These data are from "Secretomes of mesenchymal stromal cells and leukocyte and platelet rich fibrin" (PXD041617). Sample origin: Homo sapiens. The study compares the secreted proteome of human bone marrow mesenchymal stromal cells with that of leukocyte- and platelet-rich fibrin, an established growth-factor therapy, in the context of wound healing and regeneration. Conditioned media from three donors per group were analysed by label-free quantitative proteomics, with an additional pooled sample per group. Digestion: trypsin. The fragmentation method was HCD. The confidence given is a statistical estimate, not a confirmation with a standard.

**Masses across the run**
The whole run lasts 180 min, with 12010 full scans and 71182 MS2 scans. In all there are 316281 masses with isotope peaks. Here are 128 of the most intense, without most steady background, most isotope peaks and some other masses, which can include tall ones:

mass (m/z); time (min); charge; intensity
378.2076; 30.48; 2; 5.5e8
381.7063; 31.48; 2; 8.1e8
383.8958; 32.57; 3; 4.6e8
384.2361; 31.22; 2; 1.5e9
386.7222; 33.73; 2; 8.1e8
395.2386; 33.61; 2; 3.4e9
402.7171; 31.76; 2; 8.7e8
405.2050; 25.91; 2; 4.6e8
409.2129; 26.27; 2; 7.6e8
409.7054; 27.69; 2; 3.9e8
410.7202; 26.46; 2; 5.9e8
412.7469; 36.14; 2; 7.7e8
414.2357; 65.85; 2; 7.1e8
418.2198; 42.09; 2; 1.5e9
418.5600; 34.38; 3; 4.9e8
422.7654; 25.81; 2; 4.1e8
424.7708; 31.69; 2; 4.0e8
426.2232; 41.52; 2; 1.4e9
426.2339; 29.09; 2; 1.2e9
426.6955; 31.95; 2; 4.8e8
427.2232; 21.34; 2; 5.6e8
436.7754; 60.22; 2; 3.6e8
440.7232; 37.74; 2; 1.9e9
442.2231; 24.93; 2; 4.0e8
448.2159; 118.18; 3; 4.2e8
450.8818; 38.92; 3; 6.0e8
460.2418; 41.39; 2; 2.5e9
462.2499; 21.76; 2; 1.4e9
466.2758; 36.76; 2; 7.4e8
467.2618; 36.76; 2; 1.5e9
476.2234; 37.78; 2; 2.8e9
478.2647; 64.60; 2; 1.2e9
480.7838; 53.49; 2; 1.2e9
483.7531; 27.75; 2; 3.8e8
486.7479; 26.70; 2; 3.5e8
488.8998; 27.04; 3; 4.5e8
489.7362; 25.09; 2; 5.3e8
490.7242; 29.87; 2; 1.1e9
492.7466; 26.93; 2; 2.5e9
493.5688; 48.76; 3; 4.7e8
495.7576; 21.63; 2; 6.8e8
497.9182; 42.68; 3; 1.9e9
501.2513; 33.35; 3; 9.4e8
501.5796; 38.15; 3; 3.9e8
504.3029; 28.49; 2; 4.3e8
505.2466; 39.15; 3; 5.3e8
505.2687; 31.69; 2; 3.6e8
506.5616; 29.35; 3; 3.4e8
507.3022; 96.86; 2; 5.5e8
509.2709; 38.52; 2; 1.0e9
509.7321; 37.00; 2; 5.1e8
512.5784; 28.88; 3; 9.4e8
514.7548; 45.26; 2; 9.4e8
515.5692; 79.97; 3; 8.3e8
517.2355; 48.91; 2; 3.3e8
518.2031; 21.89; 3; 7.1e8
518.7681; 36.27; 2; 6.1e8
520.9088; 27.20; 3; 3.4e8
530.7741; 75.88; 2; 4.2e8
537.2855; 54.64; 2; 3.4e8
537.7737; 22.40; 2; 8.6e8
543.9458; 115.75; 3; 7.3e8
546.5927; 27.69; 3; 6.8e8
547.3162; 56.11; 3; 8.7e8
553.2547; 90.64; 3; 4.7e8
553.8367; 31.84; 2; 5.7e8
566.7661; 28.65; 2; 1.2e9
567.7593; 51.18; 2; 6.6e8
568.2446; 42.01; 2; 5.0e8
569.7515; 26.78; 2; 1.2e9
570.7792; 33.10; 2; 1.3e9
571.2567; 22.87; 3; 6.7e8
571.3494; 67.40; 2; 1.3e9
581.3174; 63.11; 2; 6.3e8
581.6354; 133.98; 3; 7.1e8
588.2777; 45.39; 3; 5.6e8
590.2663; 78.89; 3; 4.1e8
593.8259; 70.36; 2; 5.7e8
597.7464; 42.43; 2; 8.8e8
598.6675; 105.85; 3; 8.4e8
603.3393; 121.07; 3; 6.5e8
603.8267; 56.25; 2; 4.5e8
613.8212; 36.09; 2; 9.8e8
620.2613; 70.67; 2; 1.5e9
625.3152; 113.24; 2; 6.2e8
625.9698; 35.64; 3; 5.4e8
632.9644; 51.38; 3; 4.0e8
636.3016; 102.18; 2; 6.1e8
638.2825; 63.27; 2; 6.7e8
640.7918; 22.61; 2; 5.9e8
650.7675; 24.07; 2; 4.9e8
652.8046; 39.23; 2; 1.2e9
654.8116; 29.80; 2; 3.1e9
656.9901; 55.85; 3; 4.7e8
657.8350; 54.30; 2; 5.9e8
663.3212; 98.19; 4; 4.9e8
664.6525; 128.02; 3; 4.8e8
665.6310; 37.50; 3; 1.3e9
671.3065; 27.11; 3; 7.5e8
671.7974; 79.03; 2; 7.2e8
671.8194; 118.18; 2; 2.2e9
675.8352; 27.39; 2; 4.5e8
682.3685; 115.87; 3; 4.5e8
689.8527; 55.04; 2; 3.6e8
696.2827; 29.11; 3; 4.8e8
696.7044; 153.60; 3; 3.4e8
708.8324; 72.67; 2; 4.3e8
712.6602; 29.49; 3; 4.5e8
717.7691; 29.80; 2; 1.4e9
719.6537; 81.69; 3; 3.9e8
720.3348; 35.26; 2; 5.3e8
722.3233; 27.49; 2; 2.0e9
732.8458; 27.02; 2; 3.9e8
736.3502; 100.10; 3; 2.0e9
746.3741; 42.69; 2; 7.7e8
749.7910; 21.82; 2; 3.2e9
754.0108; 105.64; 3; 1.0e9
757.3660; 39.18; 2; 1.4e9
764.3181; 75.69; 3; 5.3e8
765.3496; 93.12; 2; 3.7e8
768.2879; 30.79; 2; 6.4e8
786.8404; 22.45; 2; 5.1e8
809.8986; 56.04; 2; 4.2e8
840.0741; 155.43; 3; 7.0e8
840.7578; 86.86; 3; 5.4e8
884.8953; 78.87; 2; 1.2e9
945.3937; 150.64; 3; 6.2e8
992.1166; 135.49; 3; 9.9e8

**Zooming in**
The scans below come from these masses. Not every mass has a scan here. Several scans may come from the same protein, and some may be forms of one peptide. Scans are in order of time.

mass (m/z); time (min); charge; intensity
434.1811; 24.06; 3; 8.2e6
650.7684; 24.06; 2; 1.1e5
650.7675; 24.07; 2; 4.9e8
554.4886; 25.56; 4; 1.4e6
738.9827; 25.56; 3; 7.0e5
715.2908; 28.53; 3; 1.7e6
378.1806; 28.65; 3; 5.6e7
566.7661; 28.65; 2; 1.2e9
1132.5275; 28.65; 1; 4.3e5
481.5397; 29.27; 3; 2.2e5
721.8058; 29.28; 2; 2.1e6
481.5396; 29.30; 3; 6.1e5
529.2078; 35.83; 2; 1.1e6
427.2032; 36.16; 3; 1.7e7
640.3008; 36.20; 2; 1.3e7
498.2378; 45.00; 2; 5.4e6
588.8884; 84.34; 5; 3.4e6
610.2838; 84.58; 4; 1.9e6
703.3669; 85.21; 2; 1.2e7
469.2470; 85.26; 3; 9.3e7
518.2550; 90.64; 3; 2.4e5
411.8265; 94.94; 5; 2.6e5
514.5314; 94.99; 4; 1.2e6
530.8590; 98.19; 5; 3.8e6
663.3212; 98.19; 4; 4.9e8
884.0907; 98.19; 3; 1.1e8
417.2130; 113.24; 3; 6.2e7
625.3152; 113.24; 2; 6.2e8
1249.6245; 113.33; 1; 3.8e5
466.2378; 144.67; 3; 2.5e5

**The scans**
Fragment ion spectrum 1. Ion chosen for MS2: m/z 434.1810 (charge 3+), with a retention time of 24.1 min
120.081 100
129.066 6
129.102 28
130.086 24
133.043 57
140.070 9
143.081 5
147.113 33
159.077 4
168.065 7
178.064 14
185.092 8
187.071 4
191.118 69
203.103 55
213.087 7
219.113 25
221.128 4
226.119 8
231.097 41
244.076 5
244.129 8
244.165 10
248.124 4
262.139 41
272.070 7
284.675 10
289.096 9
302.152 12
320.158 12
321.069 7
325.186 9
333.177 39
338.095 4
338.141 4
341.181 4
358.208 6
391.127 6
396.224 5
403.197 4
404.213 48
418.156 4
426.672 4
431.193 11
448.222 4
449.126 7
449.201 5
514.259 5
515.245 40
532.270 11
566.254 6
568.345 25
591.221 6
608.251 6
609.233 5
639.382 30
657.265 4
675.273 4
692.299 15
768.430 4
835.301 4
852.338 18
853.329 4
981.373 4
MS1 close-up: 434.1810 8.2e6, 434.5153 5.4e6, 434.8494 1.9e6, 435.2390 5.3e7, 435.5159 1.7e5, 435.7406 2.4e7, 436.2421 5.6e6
Ranking: {"AFTEC[Carbamidomethyl]C[Carbamidomethyl]QAADK": "very strong, 99%"}
Fragment annotation:
y1 147.113
y2 262.139
y3 333.177
y4 404.213
y5 532.270
y6 692.299
y7 852.338
y7^2+ 426.672
y8 981.373
b2 219.113
b3 320.158
b4 449.201
b5 609.233
y1-H2O 129.102
y1-NH3 130.086
y2-H2O 244.129
y5-H2O 514.259
y5-NH3 515.245
y6-NH3 675.273
y6-NH3^2+ 338.141
y7-NH3 835.301
y7-NH3^2+ 418.156
b3-H2O 302.152
b4-H2O 431.193
b5-H2O 591.221
a2 191.118
int AA 143.081
int AD-CO 159.077
int AD 187.071
int TE-CO 203.103
int TE-H2O 213.087
int TE 231.097
int C[Carbamidomethyl]Q 289.096
int C[Carbamidomethyl]C[Carbamidomethyl] 321.069
int TEC[Carbamidomethyl] 391.127
int C[Carbamidomethyl]C[Carbamidomethyl]Q 449.126
immonium F 120.081
immonium C(cam) 133.043

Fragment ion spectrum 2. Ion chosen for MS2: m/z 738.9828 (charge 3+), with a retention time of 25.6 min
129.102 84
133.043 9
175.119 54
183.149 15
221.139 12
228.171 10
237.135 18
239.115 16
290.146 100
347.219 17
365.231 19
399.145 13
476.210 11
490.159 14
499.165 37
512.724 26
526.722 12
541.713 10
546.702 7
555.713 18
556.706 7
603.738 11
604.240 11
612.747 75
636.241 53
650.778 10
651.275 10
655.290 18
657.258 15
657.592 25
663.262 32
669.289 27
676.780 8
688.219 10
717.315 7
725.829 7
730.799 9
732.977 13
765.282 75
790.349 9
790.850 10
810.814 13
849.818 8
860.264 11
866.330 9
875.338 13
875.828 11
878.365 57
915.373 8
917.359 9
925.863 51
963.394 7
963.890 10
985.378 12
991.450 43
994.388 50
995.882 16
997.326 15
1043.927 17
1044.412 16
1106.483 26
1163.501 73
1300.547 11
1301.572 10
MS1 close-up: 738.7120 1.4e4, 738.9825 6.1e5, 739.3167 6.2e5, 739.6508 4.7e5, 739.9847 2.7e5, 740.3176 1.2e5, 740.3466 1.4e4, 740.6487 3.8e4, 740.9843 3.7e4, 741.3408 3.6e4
Ranking: {"KVHTEC[Carbamidomethyl]C[Carbamidomethyl]HGDLLEC[Carbamidomethyl]ADDR": "very strong, 99%"}
Fragment annotation:
y1 175.119
y2 290.146
y4 476.210
y5 636.241
y6 765.282
y7 878.365
y8 991.450
y9 1106.483
y10 1163.501
y11 1300.547
y11^2+ 650.778
y12^2+ 730.799
y13^2+ 810.814
y14^2+ 875.338
y15^2+ 925.863
y16^2+ 994.388
y16^3+ 663.262
y17^2+ 1043.927
b2 228.171
b3 365.231
b7 915.373
b8^2+ 526.722
b10^2+ 612.747
b11^2+ 669.289
b12^2+ 725.829
b13^2+ 790.349
b16^2+ 963.394
y14-H2O^2+ 866.330
y15-NH3^2+ 917.359
y16-H2O^2+ 985.378
b3-H2O 347.219
b10-H2O^2+ 603.738
b10-NH3^2+ 604.240
b12-NH3^2+ 717.315
precursor-H2O^3+ 732.977
int VH 237.135
int HT 239.115
immonium C(cam) 133.043
y11^2+ iso1 651.275
b13^2+ iso1 790.850
b16^2+ iso1 963.890

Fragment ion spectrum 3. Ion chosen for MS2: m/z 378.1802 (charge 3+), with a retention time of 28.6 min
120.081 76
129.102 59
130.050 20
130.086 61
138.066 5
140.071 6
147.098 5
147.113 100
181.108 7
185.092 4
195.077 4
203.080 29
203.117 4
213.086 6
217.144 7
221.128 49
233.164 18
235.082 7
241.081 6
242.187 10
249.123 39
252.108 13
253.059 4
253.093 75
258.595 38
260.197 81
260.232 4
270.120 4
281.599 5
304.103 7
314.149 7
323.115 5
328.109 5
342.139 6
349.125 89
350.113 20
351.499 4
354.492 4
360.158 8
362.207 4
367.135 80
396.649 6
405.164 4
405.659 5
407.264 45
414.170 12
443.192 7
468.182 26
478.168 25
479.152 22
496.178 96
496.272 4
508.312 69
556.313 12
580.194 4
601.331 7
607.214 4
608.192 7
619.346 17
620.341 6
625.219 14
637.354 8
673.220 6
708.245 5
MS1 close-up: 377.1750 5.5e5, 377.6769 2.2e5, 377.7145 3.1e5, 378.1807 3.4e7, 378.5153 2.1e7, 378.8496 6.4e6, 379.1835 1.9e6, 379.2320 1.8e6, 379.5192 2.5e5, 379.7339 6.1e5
Ranking: {"HDNEETFLK": "very strong, 99%"}
Fragment annotation:
y1 147.113
y2 260.197
y3 407.264
y4 508.312
y5 637.354
b2 253.093
b3 367.135
b4 496.178
b5 625.219
y1-H2O 129.102
y1-NH3 130.086
y2-H2O 242.187
y5-H2O 619.346
b2-H2O 235.082
b3-H2O 349.125
b4-H2O 478.168
b4-NH3 479.152
b5-H2O 607.214
b5-NH3 608.192
a4 468.182
int TF-CO 221.128
int TF 249.123
int TFL 362.207
immonium F 120.081

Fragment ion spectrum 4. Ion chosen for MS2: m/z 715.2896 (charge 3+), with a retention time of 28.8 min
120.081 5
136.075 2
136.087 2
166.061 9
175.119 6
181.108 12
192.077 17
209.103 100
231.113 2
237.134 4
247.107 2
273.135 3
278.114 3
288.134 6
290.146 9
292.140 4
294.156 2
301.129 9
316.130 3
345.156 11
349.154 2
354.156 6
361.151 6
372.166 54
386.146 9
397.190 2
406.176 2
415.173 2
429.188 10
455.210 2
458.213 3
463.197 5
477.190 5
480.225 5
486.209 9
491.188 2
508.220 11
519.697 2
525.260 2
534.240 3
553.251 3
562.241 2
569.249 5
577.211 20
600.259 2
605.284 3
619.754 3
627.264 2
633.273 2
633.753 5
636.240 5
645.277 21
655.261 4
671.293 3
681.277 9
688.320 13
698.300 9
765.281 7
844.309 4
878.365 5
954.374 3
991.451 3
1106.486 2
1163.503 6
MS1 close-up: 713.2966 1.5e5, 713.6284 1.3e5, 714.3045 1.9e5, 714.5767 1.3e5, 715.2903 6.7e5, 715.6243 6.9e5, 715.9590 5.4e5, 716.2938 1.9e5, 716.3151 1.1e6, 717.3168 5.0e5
Ranking: {"[Carbamidomethyl]-VHTEC[Carbamidomethyl]C[Carbamidomethyl]HGDLLEC[Carbamidomethyl]ADDR": "very weak, 35%", "VHTEC[Carbamidomethyl]C[Carbamidomethyl]H[Carbamidomethyl]GDLLEC[Carbamidomethyl]ADDR": "very weak, 15%", "VHTE[Carbamidomethyl]C[Carbamidomethyl]C[Carbamidomethyl]HGDLLEC[Carbamidomethyl]ADDR": "very weak, 15%", "VH[Carbamidomethyl]TEC[Carbamidomethyl]C[Carbamidomethyl]HGDLLEC[Carbamidomethyl]ADDR": "very weak, 10%"}
Fragment annotation for the first candidate:
y1 175.119
y2 290.146
y5 636.240
y6 765.281
y7 878.365
y8 991.451
y9 1106.486
y10 1163.503
b2 294.156
b6 844.309
b7^2+ 491.188
b8^2+ 519.697
b9^2+ 577.211
b10^2+ 633.753

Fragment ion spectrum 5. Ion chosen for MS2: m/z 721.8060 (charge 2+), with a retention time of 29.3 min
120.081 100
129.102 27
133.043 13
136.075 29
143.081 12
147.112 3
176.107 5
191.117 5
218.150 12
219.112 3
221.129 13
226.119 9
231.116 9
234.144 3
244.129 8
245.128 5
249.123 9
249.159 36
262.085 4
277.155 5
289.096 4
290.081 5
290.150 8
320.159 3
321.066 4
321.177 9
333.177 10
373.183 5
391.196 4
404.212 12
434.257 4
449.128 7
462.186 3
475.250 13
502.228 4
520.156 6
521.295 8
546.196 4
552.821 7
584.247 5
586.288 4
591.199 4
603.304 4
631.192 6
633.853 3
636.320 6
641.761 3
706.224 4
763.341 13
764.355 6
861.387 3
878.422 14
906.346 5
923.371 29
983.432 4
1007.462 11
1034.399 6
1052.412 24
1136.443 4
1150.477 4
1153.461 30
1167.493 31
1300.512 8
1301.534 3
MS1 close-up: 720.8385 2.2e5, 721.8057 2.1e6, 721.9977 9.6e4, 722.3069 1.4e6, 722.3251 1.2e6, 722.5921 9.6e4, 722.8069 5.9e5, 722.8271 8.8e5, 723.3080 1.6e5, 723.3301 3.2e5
Ranking: {"AAFTEC[Carbamidomethyl]C[Carbamidomethyl]QAADKA": "very strong, 99%"}
Fragment annotation:
y2 218.150
y3 333.177
y4 404.212
y5 475.250
y6 603.304
y7 763.341
y8 923.371
y8^2+ 462.186
y9 1052.412
y10 1153.461
y11 1300.512
b2 143.081
b3 290.150
b4 391.196
y6-NH3 586.288
y8-NH3 906.346
y9-H2O 1034.399
y10-NH3 1136.443
y11-H2O^2+ 641.761
b4-H2O 373.183
b5-H2O 502.228
int AF-CO 191.117
int AF 219.112
int FT-CO 221.129
int DK 244.129
int FT 249.123
int EC[Carbamidomethyl]-CO 262.085
int C[Carbamidomethyl]Q 289.096
int EC[Carbamidomethyl] 290.081
int AFT 320.159
int C[Carbamidomethyl]C[Carbamidomethyl] 321.066
int C[Carbamidomethyl]C[Carbamidomethyl]Q 449.128
immonium F 120.081
immonium C(cam) 133.043

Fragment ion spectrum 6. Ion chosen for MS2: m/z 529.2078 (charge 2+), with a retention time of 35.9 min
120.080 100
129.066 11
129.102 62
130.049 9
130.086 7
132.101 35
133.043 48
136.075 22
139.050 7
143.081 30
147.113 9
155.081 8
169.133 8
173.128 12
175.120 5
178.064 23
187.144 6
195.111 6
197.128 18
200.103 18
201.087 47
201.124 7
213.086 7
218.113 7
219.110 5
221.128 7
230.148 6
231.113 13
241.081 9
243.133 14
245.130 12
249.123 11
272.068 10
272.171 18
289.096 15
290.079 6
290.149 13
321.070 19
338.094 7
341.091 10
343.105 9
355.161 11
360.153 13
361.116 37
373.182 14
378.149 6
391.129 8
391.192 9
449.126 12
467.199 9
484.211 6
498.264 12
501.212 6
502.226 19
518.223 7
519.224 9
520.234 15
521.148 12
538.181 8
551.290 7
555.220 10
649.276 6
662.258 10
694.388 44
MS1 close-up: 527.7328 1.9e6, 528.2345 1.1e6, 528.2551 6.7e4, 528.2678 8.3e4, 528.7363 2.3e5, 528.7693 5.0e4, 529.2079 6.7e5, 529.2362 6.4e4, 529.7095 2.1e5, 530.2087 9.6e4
Against scan 5, the neutral mass is about 385.20 Da lighter. Shared peaks include that scan's b2, b3 and b4. Shifted by that mass: scan 5's y6 to 218.113 (y2 here), y7 to 378.149 (y3 here), y8 to 538.181 (y4 here).
Ranking: {"AAFTEC[Carbamidomethyl]C[Carbamidomethyl]QA": "very strong, 99%"}
Fragment annotation:
y2 218.113
y3 378.149
y4 538.181
b2 143.081
b3 290.149
b4 391.192
b5 520.234
y2-H2O 200.103
y2-NH3 201.087
y3-NH3 361.116
y4-NH3 521.148
b4-H2O 373.182
b5-H2O 502.226
b6-H2O 662.258
int TEC[Carbamidomethyl] 391.129
int C[Carbamidomethyl]C[Carbamidomethyl]Q 449.126
immonium F 120.080
immonium C(cam) 133.043

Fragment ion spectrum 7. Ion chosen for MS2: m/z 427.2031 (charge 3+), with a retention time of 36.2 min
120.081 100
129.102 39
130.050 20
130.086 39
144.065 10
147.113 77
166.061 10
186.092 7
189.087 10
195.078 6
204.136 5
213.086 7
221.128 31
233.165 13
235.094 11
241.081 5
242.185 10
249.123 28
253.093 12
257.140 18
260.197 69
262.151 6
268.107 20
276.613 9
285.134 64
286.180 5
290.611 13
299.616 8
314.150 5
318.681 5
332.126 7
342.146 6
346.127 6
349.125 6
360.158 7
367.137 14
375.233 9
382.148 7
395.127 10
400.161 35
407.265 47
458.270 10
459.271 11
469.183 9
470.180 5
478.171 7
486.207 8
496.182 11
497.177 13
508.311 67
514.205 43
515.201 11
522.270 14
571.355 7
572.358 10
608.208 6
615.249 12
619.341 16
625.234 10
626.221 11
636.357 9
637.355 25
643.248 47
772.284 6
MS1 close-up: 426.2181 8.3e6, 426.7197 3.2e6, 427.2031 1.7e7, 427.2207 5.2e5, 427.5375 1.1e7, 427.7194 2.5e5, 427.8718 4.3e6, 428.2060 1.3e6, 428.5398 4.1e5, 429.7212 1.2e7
Relative to scan 3, the neutral mass is about 147.07 Da heavier. Shared peaks include that scan's y1, y2, y3, y4 and y5. Shifted by that mass: that scan's b2 to 400.161 (b3 here), b3 to 514.205 (b4 here), b4 to 643.248 (b5 here), b5 to 772.284 (b6 here).
Ranking: {"FHDNEETFLK": "very strong, 99%"}
Fragment annotation:
y1 147.113
y2 260.197
y3 407.265
y3^2+ 204.136
y4 508.311
y5 637.355
b2 285.134
b3 400.161
b4 514.205
b5 643.248
b6 772.284
y1-H2O 129.102
y1-NH3 130.086
y2-H2O 242.185
y5-H2O 619.341
b3-H2O 382.148
b4-NH3 497.177
b5-H2O 625.234
b5-NH3 626.221
a2 257.140
a4 486.207
a5 615.249
int TF-CO 221.128
int TF 249.123
int HD 253.093
int HDN 367.137
immonium F 120.081

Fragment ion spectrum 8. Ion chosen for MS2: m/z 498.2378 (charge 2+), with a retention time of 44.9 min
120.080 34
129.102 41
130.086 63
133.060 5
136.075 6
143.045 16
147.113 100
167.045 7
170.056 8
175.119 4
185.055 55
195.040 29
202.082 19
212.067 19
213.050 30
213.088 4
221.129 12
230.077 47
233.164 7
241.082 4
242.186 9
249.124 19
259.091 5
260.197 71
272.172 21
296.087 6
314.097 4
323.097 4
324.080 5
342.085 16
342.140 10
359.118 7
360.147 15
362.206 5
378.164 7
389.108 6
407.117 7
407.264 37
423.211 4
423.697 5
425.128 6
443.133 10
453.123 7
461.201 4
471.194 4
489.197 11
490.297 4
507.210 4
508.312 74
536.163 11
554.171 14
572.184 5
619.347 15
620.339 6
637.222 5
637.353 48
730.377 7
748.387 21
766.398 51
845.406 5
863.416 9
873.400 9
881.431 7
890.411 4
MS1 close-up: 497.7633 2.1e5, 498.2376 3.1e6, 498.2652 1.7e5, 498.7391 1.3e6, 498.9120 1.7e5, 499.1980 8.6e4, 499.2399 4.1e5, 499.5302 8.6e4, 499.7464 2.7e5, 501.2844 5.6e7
Against scan 3, the neutral mass is about 137.06 Da lighter. Recurring here: that scan's y1, y2, y3, y4 and y5. Moved by the same mass: scan 3's b3 to 230.077 (b2 here), b4 to 359.118 (b3 here).
Ranking: {"DNEETFLK": "very strong, 99%"}
Fragment annotation:
y1 147.113
y2 260.197
y3 407.264
y4 508.312
y5 637.353
y6 766.398
b2 230.077
b3 359.118
y1-H2O 129.102
y1-NH3 130.086
y2-H2O 242.186
y4-H2O 490.297
y5-H2O 619.347
y6-H2O 748.387
y7-NH3 863.416
b2-H2O 212.067
b2-NH3 213.050
b5-NH3 572.184
a2 202.082
int TF-CO 221.129
int EE-H2O 241.082
int TF 249.124
int EE 259.091
int TFL 362.206
int ETF 378.164
int EETF 507.210
immonium F 120.080

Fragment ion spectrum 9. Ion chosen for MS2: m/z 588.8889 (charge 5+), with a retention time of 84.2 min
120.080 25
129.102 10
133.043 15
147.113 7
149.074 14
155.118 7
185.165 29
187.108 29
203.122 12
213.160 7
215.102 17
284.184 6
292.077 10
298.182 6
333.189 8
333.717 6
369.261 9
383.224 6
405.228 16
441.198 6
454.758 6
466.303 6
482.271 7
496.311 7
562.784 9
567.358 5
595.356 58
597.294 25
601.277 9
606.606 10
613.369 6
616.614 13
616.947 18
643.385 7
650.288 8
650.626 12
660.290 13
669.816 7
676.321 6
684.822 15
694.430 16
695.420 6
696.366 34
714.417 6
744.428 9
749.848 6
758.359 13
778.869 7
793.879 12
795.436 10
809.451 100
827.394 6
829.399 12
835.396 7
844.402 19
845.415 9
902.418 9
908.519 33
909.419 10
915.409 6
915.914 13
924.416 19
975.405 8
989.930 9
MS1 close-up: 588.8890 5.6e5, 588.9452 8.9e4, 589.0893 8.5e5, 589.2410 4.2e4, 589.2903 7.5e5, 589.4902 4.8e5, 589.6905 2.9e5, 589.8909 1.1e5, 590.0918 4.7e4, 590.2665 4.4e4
Ranking: {"LVRPEVDVMC[Carbamidomethyl]TAFHDNEETFLK[Hex]K": "very weak, 30%"}
Fragment annotation:
y1 147.113
b2 213.160
b3 369.261
b5 595.356
b5^2+ 298.182
b6 694.430
b7 809.451
b7^2+ 405.228
b8 908.519
b21^3+ 835.396
y1-H2O 129.102
a2 185.165
a5 567.358
int PEVD 441.198
int VRPE 482.271
immonium F 120.080
immonium C(cam) 133.043

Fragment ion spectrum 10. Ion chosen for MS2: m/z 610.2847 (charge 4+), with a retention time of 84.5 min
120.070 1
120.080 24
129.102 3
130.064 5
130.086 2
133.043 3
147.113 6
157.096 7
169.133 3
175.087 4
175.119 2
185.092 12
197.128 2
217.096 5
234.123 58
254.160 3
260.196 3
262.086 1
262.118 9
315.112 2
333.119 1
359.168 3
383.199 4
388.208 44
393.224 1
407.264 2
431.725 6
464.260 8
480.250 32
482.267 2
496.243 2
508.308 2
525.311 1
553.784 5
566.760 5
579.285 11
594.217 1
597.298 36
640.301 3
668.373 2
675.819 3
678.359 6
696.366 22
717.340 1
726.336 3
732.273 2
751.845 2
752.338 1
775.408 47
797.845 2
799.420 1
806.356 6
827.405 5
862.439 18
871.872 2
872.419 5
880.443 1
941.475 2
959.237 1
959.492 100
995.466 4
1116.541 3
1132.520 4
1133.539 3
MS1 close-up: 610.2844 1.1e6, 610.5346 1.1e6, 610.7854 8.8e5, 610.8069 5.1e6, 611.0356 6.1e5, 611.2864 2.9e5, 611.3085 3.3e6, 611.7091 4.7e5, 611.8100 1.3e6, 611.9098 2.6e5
Compared with scan 7, the neutral mass is about 1158.52 Da heavier. Shared peaks include scan 7's y1, y2, y3 and y4.
Ranking: {"RPEVDVMC[Carbamidomethyl]TAFHDNEETFLK": "very strong, 99%"}
Fragment annotation:
y1 147.113
y2 260.196
y3 407.264
y4 508.308
y7 880.443
y8 995.466
y9 1132.520
y9^2+ 566.760
y10^2+ 640.301
y11^2+ 675.819
y12^2+ 726.336
y13^2+ 806.356
y14^2+ 871.872
b2 254.160
b3 383.199
b4 482.267
b5 597.298
b6 696.366
b7 827.405
y1-H2O 129.102
y1-NH3 130.086
y7-H2O 862.439
y7-H2O^2+ 431.725
y12-H2O^2+ 717.340
y13-NH3^2+ 797.845
b4-H2O 464.260
b5-H2O 579.285
b6-H2O 678.359
a6 668.373
int C[Carbamidomethyl]TA-H2O 315.112
int C[Carbamidomethyl]TA 333.119
immonium F 120.080
immonium C(cam) 133.043

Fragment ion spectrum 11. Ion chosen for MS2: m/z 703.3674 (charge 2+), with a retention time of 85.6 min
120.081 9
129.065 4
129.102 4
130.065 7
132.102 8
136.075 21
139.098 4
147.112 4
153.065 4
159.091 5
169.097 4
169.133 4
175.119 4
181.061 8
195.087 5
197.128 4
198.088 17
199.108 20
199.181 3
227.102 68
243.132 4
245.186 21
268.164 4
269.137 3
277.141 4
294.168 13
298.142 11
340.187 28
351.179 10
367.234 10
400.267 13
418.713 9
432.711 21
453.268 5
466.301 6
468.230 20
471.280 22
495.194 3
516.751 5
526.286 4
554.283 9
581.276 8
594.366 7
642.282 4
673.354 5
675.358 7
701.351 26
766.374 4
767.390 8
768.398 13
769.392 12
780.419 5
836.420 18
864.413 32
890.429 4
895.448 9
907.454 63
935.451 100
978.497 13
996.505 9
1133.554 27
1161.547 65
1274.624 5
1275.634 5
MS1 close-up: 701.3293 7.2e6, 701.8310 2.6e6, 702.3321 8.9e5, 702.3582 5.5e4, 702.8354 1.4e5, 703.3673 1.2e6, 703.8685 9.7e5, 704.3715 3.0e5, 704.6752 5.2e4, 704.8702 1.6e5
Ranking: {"RHPYFYAPELL": "very strong, 99%"}
Fragment annotation:
y1 132.102
y2 245.186
y4 471.280
b2 294.168
b4 554.283
b5 701.351
b5^2+ 351.179
b6 864.413
b6^2+ 432.711
b7 935.451
b7^2+ 468.230
b8^2+ 516.751
b9 1161.547
b9^2+ 581.276
b10 1274.624
y4-H2O 453.268
b2-NH3 277.141
a4 526.286
a5 673.354
a6 836.420
a7 907.454
a9 1133.554
int AP 169.097
int PE-CO 199.108
int PE 227.102
int EL 243.132
int PEL 340.187
immonium F 120.081
immonium Y 136.075
b10 iso1 1275.634

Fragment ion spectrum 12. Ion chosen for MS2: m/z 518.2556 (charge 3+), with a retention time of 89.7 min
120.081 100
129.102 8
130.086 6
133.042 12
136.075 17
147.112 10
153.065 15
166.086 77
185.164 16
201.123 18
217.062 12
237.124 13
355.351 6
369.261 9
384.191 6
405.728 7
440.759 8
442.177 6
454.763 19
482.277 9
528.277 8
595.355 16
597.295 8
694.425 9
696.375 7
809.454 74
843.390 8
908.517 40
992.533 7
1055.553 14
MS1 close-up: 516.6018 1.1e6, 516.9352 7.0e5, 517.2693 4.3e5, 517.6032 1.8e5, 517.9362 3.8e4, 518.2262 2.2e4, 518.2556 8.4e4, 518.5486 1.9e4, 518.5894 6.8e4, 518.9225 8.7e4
Ranking: {"LVRPEVDVM[Oxidation]C[Carbamidomethyl]TAF": "very strong, 99%"}
Fragment annotation:
y1 166.086
y2 237.124
b3 369.261
b5 595.355
b6 694.425
b7 809.454
b8 908.517
b8^2+ 454.763
b9 1055.553
b9^2+ 528.277
a2 185.164
immonium F 120.081
immonium C(cam) 133.042

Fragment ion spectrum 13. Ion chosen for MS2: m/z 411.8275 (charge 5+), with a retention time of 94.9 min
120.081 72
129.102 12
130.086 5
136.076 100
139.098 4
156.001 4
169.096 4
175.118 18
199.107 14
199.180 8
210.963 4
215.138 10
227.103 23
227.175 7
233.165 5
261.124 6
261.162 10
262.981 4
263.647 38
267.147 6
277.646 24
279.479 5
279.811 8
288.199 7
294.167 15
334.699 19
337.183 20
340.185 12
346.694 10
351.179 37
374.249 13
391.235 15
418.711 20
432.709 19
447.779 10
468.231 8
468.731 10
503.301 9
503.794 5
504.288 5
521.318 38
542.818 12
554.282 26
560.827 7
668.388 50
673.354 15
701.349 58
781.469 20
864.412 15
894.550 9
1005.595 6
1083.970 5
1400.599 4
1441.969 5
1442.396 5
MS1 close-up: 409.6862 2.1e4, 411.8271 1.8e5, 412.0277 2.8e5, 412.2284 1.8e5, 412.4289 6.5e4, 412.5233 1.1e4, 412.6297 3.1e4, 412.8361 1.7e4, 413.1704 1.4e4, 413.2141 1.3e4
Compared with scan 11, this peptide measures about 649.38 Da heavier. The peaks in common include that scan's b2, b4, b5, b5^2+, b6, b6^2+ and b7^2+. Shifted by that mass: scan 11's y1 to 781.469 (y6 here), y2 to 894.550 (y7 here).
Ranking: {"RHPYFYAPELLFFAKR": "strong, 90%"}
Fragment annotation:
y1 175.118
y3 374.249
y4 521.318
y4^2+ 261.162
y5 668.388
y5^2+ 334.699
y6 781.469
y6^2+ 391.235
y7 894.550
y7^2+ 447.779
y9^2+ 560.827
b2 294.167
b4 554.282
b4^2+ 277.646
b5 701.349
b5^2+ 351.179
b6 864.412
b6^2+ 432.709
b7^2+ 468.231
y4-NH3 504.288
y8-H2O^2+ 503.301
a5 673.354
int AP 169.096
int PE-CO 199.107
int LL-CO 199.180
int PE 227.103
int LL 227.175
int PY 261.124
int PEL 340.185
immonium F 120.081
immonium Y 136.076

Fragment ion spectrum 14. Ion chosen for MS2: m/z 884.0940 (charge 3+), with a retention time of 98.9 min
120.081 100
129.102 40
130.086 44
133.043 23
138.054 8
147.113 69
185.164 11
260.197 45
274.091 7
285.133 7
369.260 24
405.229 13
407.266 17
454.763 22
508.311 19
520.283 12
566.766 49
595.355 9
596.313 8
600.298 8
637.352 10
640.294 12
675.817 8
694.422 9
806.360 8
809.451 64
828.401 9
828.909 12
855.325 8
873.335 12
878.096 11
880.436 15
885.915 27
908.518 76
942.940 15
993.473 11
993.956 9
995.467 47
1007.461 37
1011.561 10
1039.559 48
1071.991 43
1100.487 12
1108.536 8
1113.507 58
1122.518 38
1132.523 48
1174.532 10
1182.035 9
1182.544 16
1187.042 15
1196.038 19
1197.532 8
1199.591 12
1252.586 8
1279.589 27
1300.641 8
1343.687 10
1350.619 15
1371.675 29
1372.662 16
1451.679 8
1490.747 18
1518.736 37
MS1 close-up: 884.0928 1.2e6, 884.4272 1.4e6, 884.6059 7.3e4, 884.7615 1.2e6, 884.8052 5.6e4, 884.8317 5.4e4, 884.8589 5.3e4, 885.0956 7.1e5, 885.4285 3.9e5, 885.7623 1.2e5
Relative to scan 10, this peptide measures about 212.15 Da heavier. Recurring here: scan 10's y4, y7, y8, y9, y9^2+, y10^2+, y11^2+ and y13^2+. Moved by the same mass: scan 10's b3 to 595.355 (b5 here), b4 to 694.422 (b6 here), b5 to 809.451 (b7 here), b6 to 908.518 (b8 here), b7 to 1039.559 (b9 here).
Ranking: {"LVRPEVDVMC[Carbamidomethyl]TAFHDNEETFLK": "very strong, 99%"}
Fragment annotation:
y1 147.113
y2 260.197
y3 407.266
y4 508.311
y5 637.352
y7 880.436
y8 995.467
y9 1132.523
y9^2+ 566.766
y10 1279.589
y10^2+ 640.294
y11 1350.619
y11^2+ 675.817
y12 1451.679
y13^2+ 806.360
b3 369.260
b5 595.355
b6 694.422
b7 809.451
b7^2+ 405.229
b8 908.518
b8^2+ 454.763
b9 1039.559
b9^2+ 520.283
b10 1199.591
b10^2+ 600.298
b11 1300.641
b12 1371.675
b13 1518.736
b14^2+ 828.401
b15^2+ 885.915
b16^2+ 942.940
b17^2+ 1007.461
b18^2+ 1071.991
b20^2+ 1196.038
b21^2+ 1252.586
y1-H2O 129.102
y1-NH3 130.086
b19-H2O^2+ 1113.507
b20-H2O^2+ 1187.042
a2 185.164
a9 1011.561
a12 1343.687
a13 1490.747
precursor-H2O^3+ 878.096
int FH 285.133
immonium F 120.081
immonium C(cam) 133.043
b14^2+ iso1 828.909

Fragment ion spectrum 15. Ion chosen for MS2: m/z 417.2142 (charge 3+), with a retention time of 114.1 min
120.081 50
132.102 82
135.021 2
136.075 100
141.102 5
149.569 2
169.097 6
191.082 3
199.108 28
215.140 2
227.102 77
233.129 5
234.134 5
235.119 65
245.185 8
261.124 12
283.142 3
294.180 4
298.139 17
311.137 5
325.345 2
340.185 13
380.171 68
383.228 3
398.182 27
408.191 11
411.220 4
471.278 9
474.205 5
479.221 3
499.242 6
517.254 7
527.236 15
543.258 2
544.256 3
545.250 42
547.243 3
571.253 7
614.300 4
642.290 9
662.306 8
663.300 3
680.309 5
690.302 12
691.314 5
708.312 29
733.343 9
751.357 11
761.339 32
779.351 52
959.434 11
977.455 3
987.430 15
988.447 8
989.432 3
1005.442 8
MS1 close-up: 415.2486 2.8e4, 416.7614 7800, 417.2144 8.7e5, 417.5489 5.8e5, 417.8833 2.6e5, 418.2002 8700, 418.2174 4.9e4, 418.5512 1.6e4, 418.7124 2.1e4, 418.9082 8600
Compared with scan 11, the neutral mass is about 156.10 Da lighter. Recurring here: scan 11's y1, y2 and y4. Moved by the same mass: that scan's b4 to 398.182 (b3 here), b5 to 545.250 (b4 here), b6 to 708.312 (b5 here), b7 to 779.351 (b6 here), b9 to 1005.442 (b8 here).
Ranking: {"HPYFYAPELL": "very strong, 99%"}
Fragment annotation:
y1 132.102
y2 245.185
y4 471.278
b2 235.119
b3 398.182
b4 545.250
b5 708.312
b6 779.351
b8 1005.442
b3-H2O 380.171
b4-H2O 527.236
b5-H2O 690.302
b6-H2O 761.339
b8-H2O 987.430
a4 517.254
a6 751.357
a8 977.455
int AP-CO 141.102
int AP 169.097
int PE-CO 199.108
int PE 227.102
int PY-CO 233.129
int PY 261.124
int YF-CO 283.142
int APE 298.139
int YF 311.137
int PEL 340.185
int PYF 408.191
int YFY 474.205
int PYFY 571.253
int PYFYA 642.290
immonium F 120.081
immonium Y 136.075

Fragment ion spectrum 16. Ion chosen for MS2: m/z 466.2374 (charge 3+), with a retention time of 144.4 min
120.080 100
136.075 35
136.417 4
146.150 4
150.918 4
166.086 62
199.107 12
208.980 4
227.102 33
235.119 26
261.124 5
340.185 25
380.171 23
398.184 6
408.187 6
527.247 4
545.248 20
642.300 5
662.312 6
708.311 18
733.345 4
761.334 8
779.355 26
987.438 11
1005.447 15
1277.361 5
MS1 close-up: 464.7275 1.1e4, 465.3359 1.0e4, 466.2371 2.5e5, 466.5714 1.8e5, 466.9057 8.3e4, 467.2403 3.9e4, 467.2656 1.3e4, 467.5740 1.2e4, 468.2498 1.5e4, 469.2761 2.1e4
Against scan 15, the neutral mass is about 147.07 Da heavier. Recurring here: scan 15's b2, b3, b4, b5, b6 and b8.
Ranking: {"HPYFYAPELLF": "very strong, 99%"}
Fragment annotation:
y1 166.086
b2 235.119
b3 398.184
b4 545.248
b5 708.311
b6 779.355
b8 1005.447
b3-H2O 380.171
b4-H2O 527.247
b6-H2O 761.334
b8-H2O 987.438
int PE-CO 199.107
int PE 227.102
int PY 261.124
int PEL 340.185
immonium F 120.080
immonium Y 136.075

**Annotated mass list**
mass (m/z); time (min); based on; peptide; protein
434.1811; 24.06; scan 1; AFTEC[Carbamidomethyl]C[Carbamidomethyl]QAADK; ALB
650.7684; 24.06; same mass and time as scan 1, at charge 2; AFTEC[Carbamidomethyl]C[Carbamidomethyl]QAADK; ALB
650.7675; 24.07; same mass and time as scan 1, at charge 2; AFTEC[Carbamidomethyl]C[Carbamidomethyl]QAADK; ALB
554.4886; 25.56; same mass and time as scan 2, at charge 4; KVHTEC[Carbamidomethyl]C[Carbamidomethyl]HGDLLEC[Carbamidomethyl]ADDR; ALB
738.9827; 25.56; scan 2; KVHTEC[Carbamidomethyl]C[Carbamidomethyl]HGDLLEC[Carbamidomethyl]ADDR; ALB
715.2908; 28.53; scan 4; [Carbamidomethyl]-VHTEC[Carbamidomethyl]C[Carbamidomethyl]HGDLLEC[Carbamidomethyl]ADDR (only a guess); ALB, if the peptide is right
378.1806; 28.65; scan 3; HDNEETFLK; ALB
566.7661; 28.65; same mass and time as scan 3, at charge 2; HDNEETFLK; ALB
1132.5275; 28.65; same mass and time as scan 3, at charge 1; HDNEETFLK; ALB
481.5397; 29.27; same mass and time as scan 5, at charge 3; AAFTEC[Carbamidomethyl]C[Carbamidomethyl]QAADKA; ALB
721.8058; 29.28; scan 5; AAFTEC[Carbamidomethyl]C[Carbamidomethyl]QAADKA; ALB
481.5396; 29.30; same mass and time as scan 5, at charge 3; AAFTEC[Carbamidomethyl]C[Carbamidomethyl]QAADKA; ALB
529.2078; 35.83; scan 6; AAFTEC[Carbamidomethyl]C[Carbamidomethyl]QA; ALB
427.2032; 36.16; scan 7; FHDNEETFLK; ALB
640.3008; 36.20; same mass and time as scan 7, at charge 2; FHDNEETFLK; ALB
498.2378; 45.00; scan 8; DNEETFLK; ALB
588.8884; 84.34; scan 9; LVRPEVDVMC[Carbamidomethyl]TAFHDNEETFLK[Hex]K (only a guess); ALB, if the peptide is right
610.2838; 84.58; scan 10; RPEVDVMC[Carbamidomethyl]TAFHDNEETFLK; ALB
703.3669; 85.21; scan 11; RHPYFYAPELL; ALB
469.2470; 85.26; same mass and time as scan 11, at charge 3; RHPYFYAPELL; ALB
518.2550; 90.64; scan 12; LVRPEVDVM[Oxidation]C[Carbamidomethyl]TAF; ALB
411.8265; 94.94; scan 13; RHPYFYAPELLFFAKR; ALB
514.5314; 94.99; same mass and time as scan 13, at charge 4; RHPYFYAPELLFFAKR; ALB
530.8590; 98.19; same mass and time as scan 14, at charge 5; LVRPEVDVMC[Carbamidomethyl]TAFHDNEETFLK; ALB
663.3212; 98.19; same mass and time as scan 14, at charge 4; LVRPEVDVMC[Carbamidomethyl]TAFHDNEETFLK; ALB
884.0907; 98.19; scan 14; LVRPEVDVMC[Carbamidomethyl]TAFHDNEETFLK; ALB
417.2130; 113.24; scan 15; HPYFYAPELL; ALB
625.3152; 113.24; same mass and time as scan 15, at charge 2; HPYFYAPELL; ALB
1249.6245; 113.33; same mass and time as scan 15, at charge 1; HPYFYAPELL; ALB
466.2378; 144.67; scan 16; HPYFYAPELLF; ALB

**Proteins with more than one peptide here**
- Scans 1, 2, 3, 5, 6, 7, 8, 10, 11, 12, 13, 14, 15 and 16: 14 peptides of Albumin (ALB, P02768). These scans cover residues 139-160, 169-184, 187-199 and 264-281 of its 609 residues. Scans 4 and 9 may belong here too.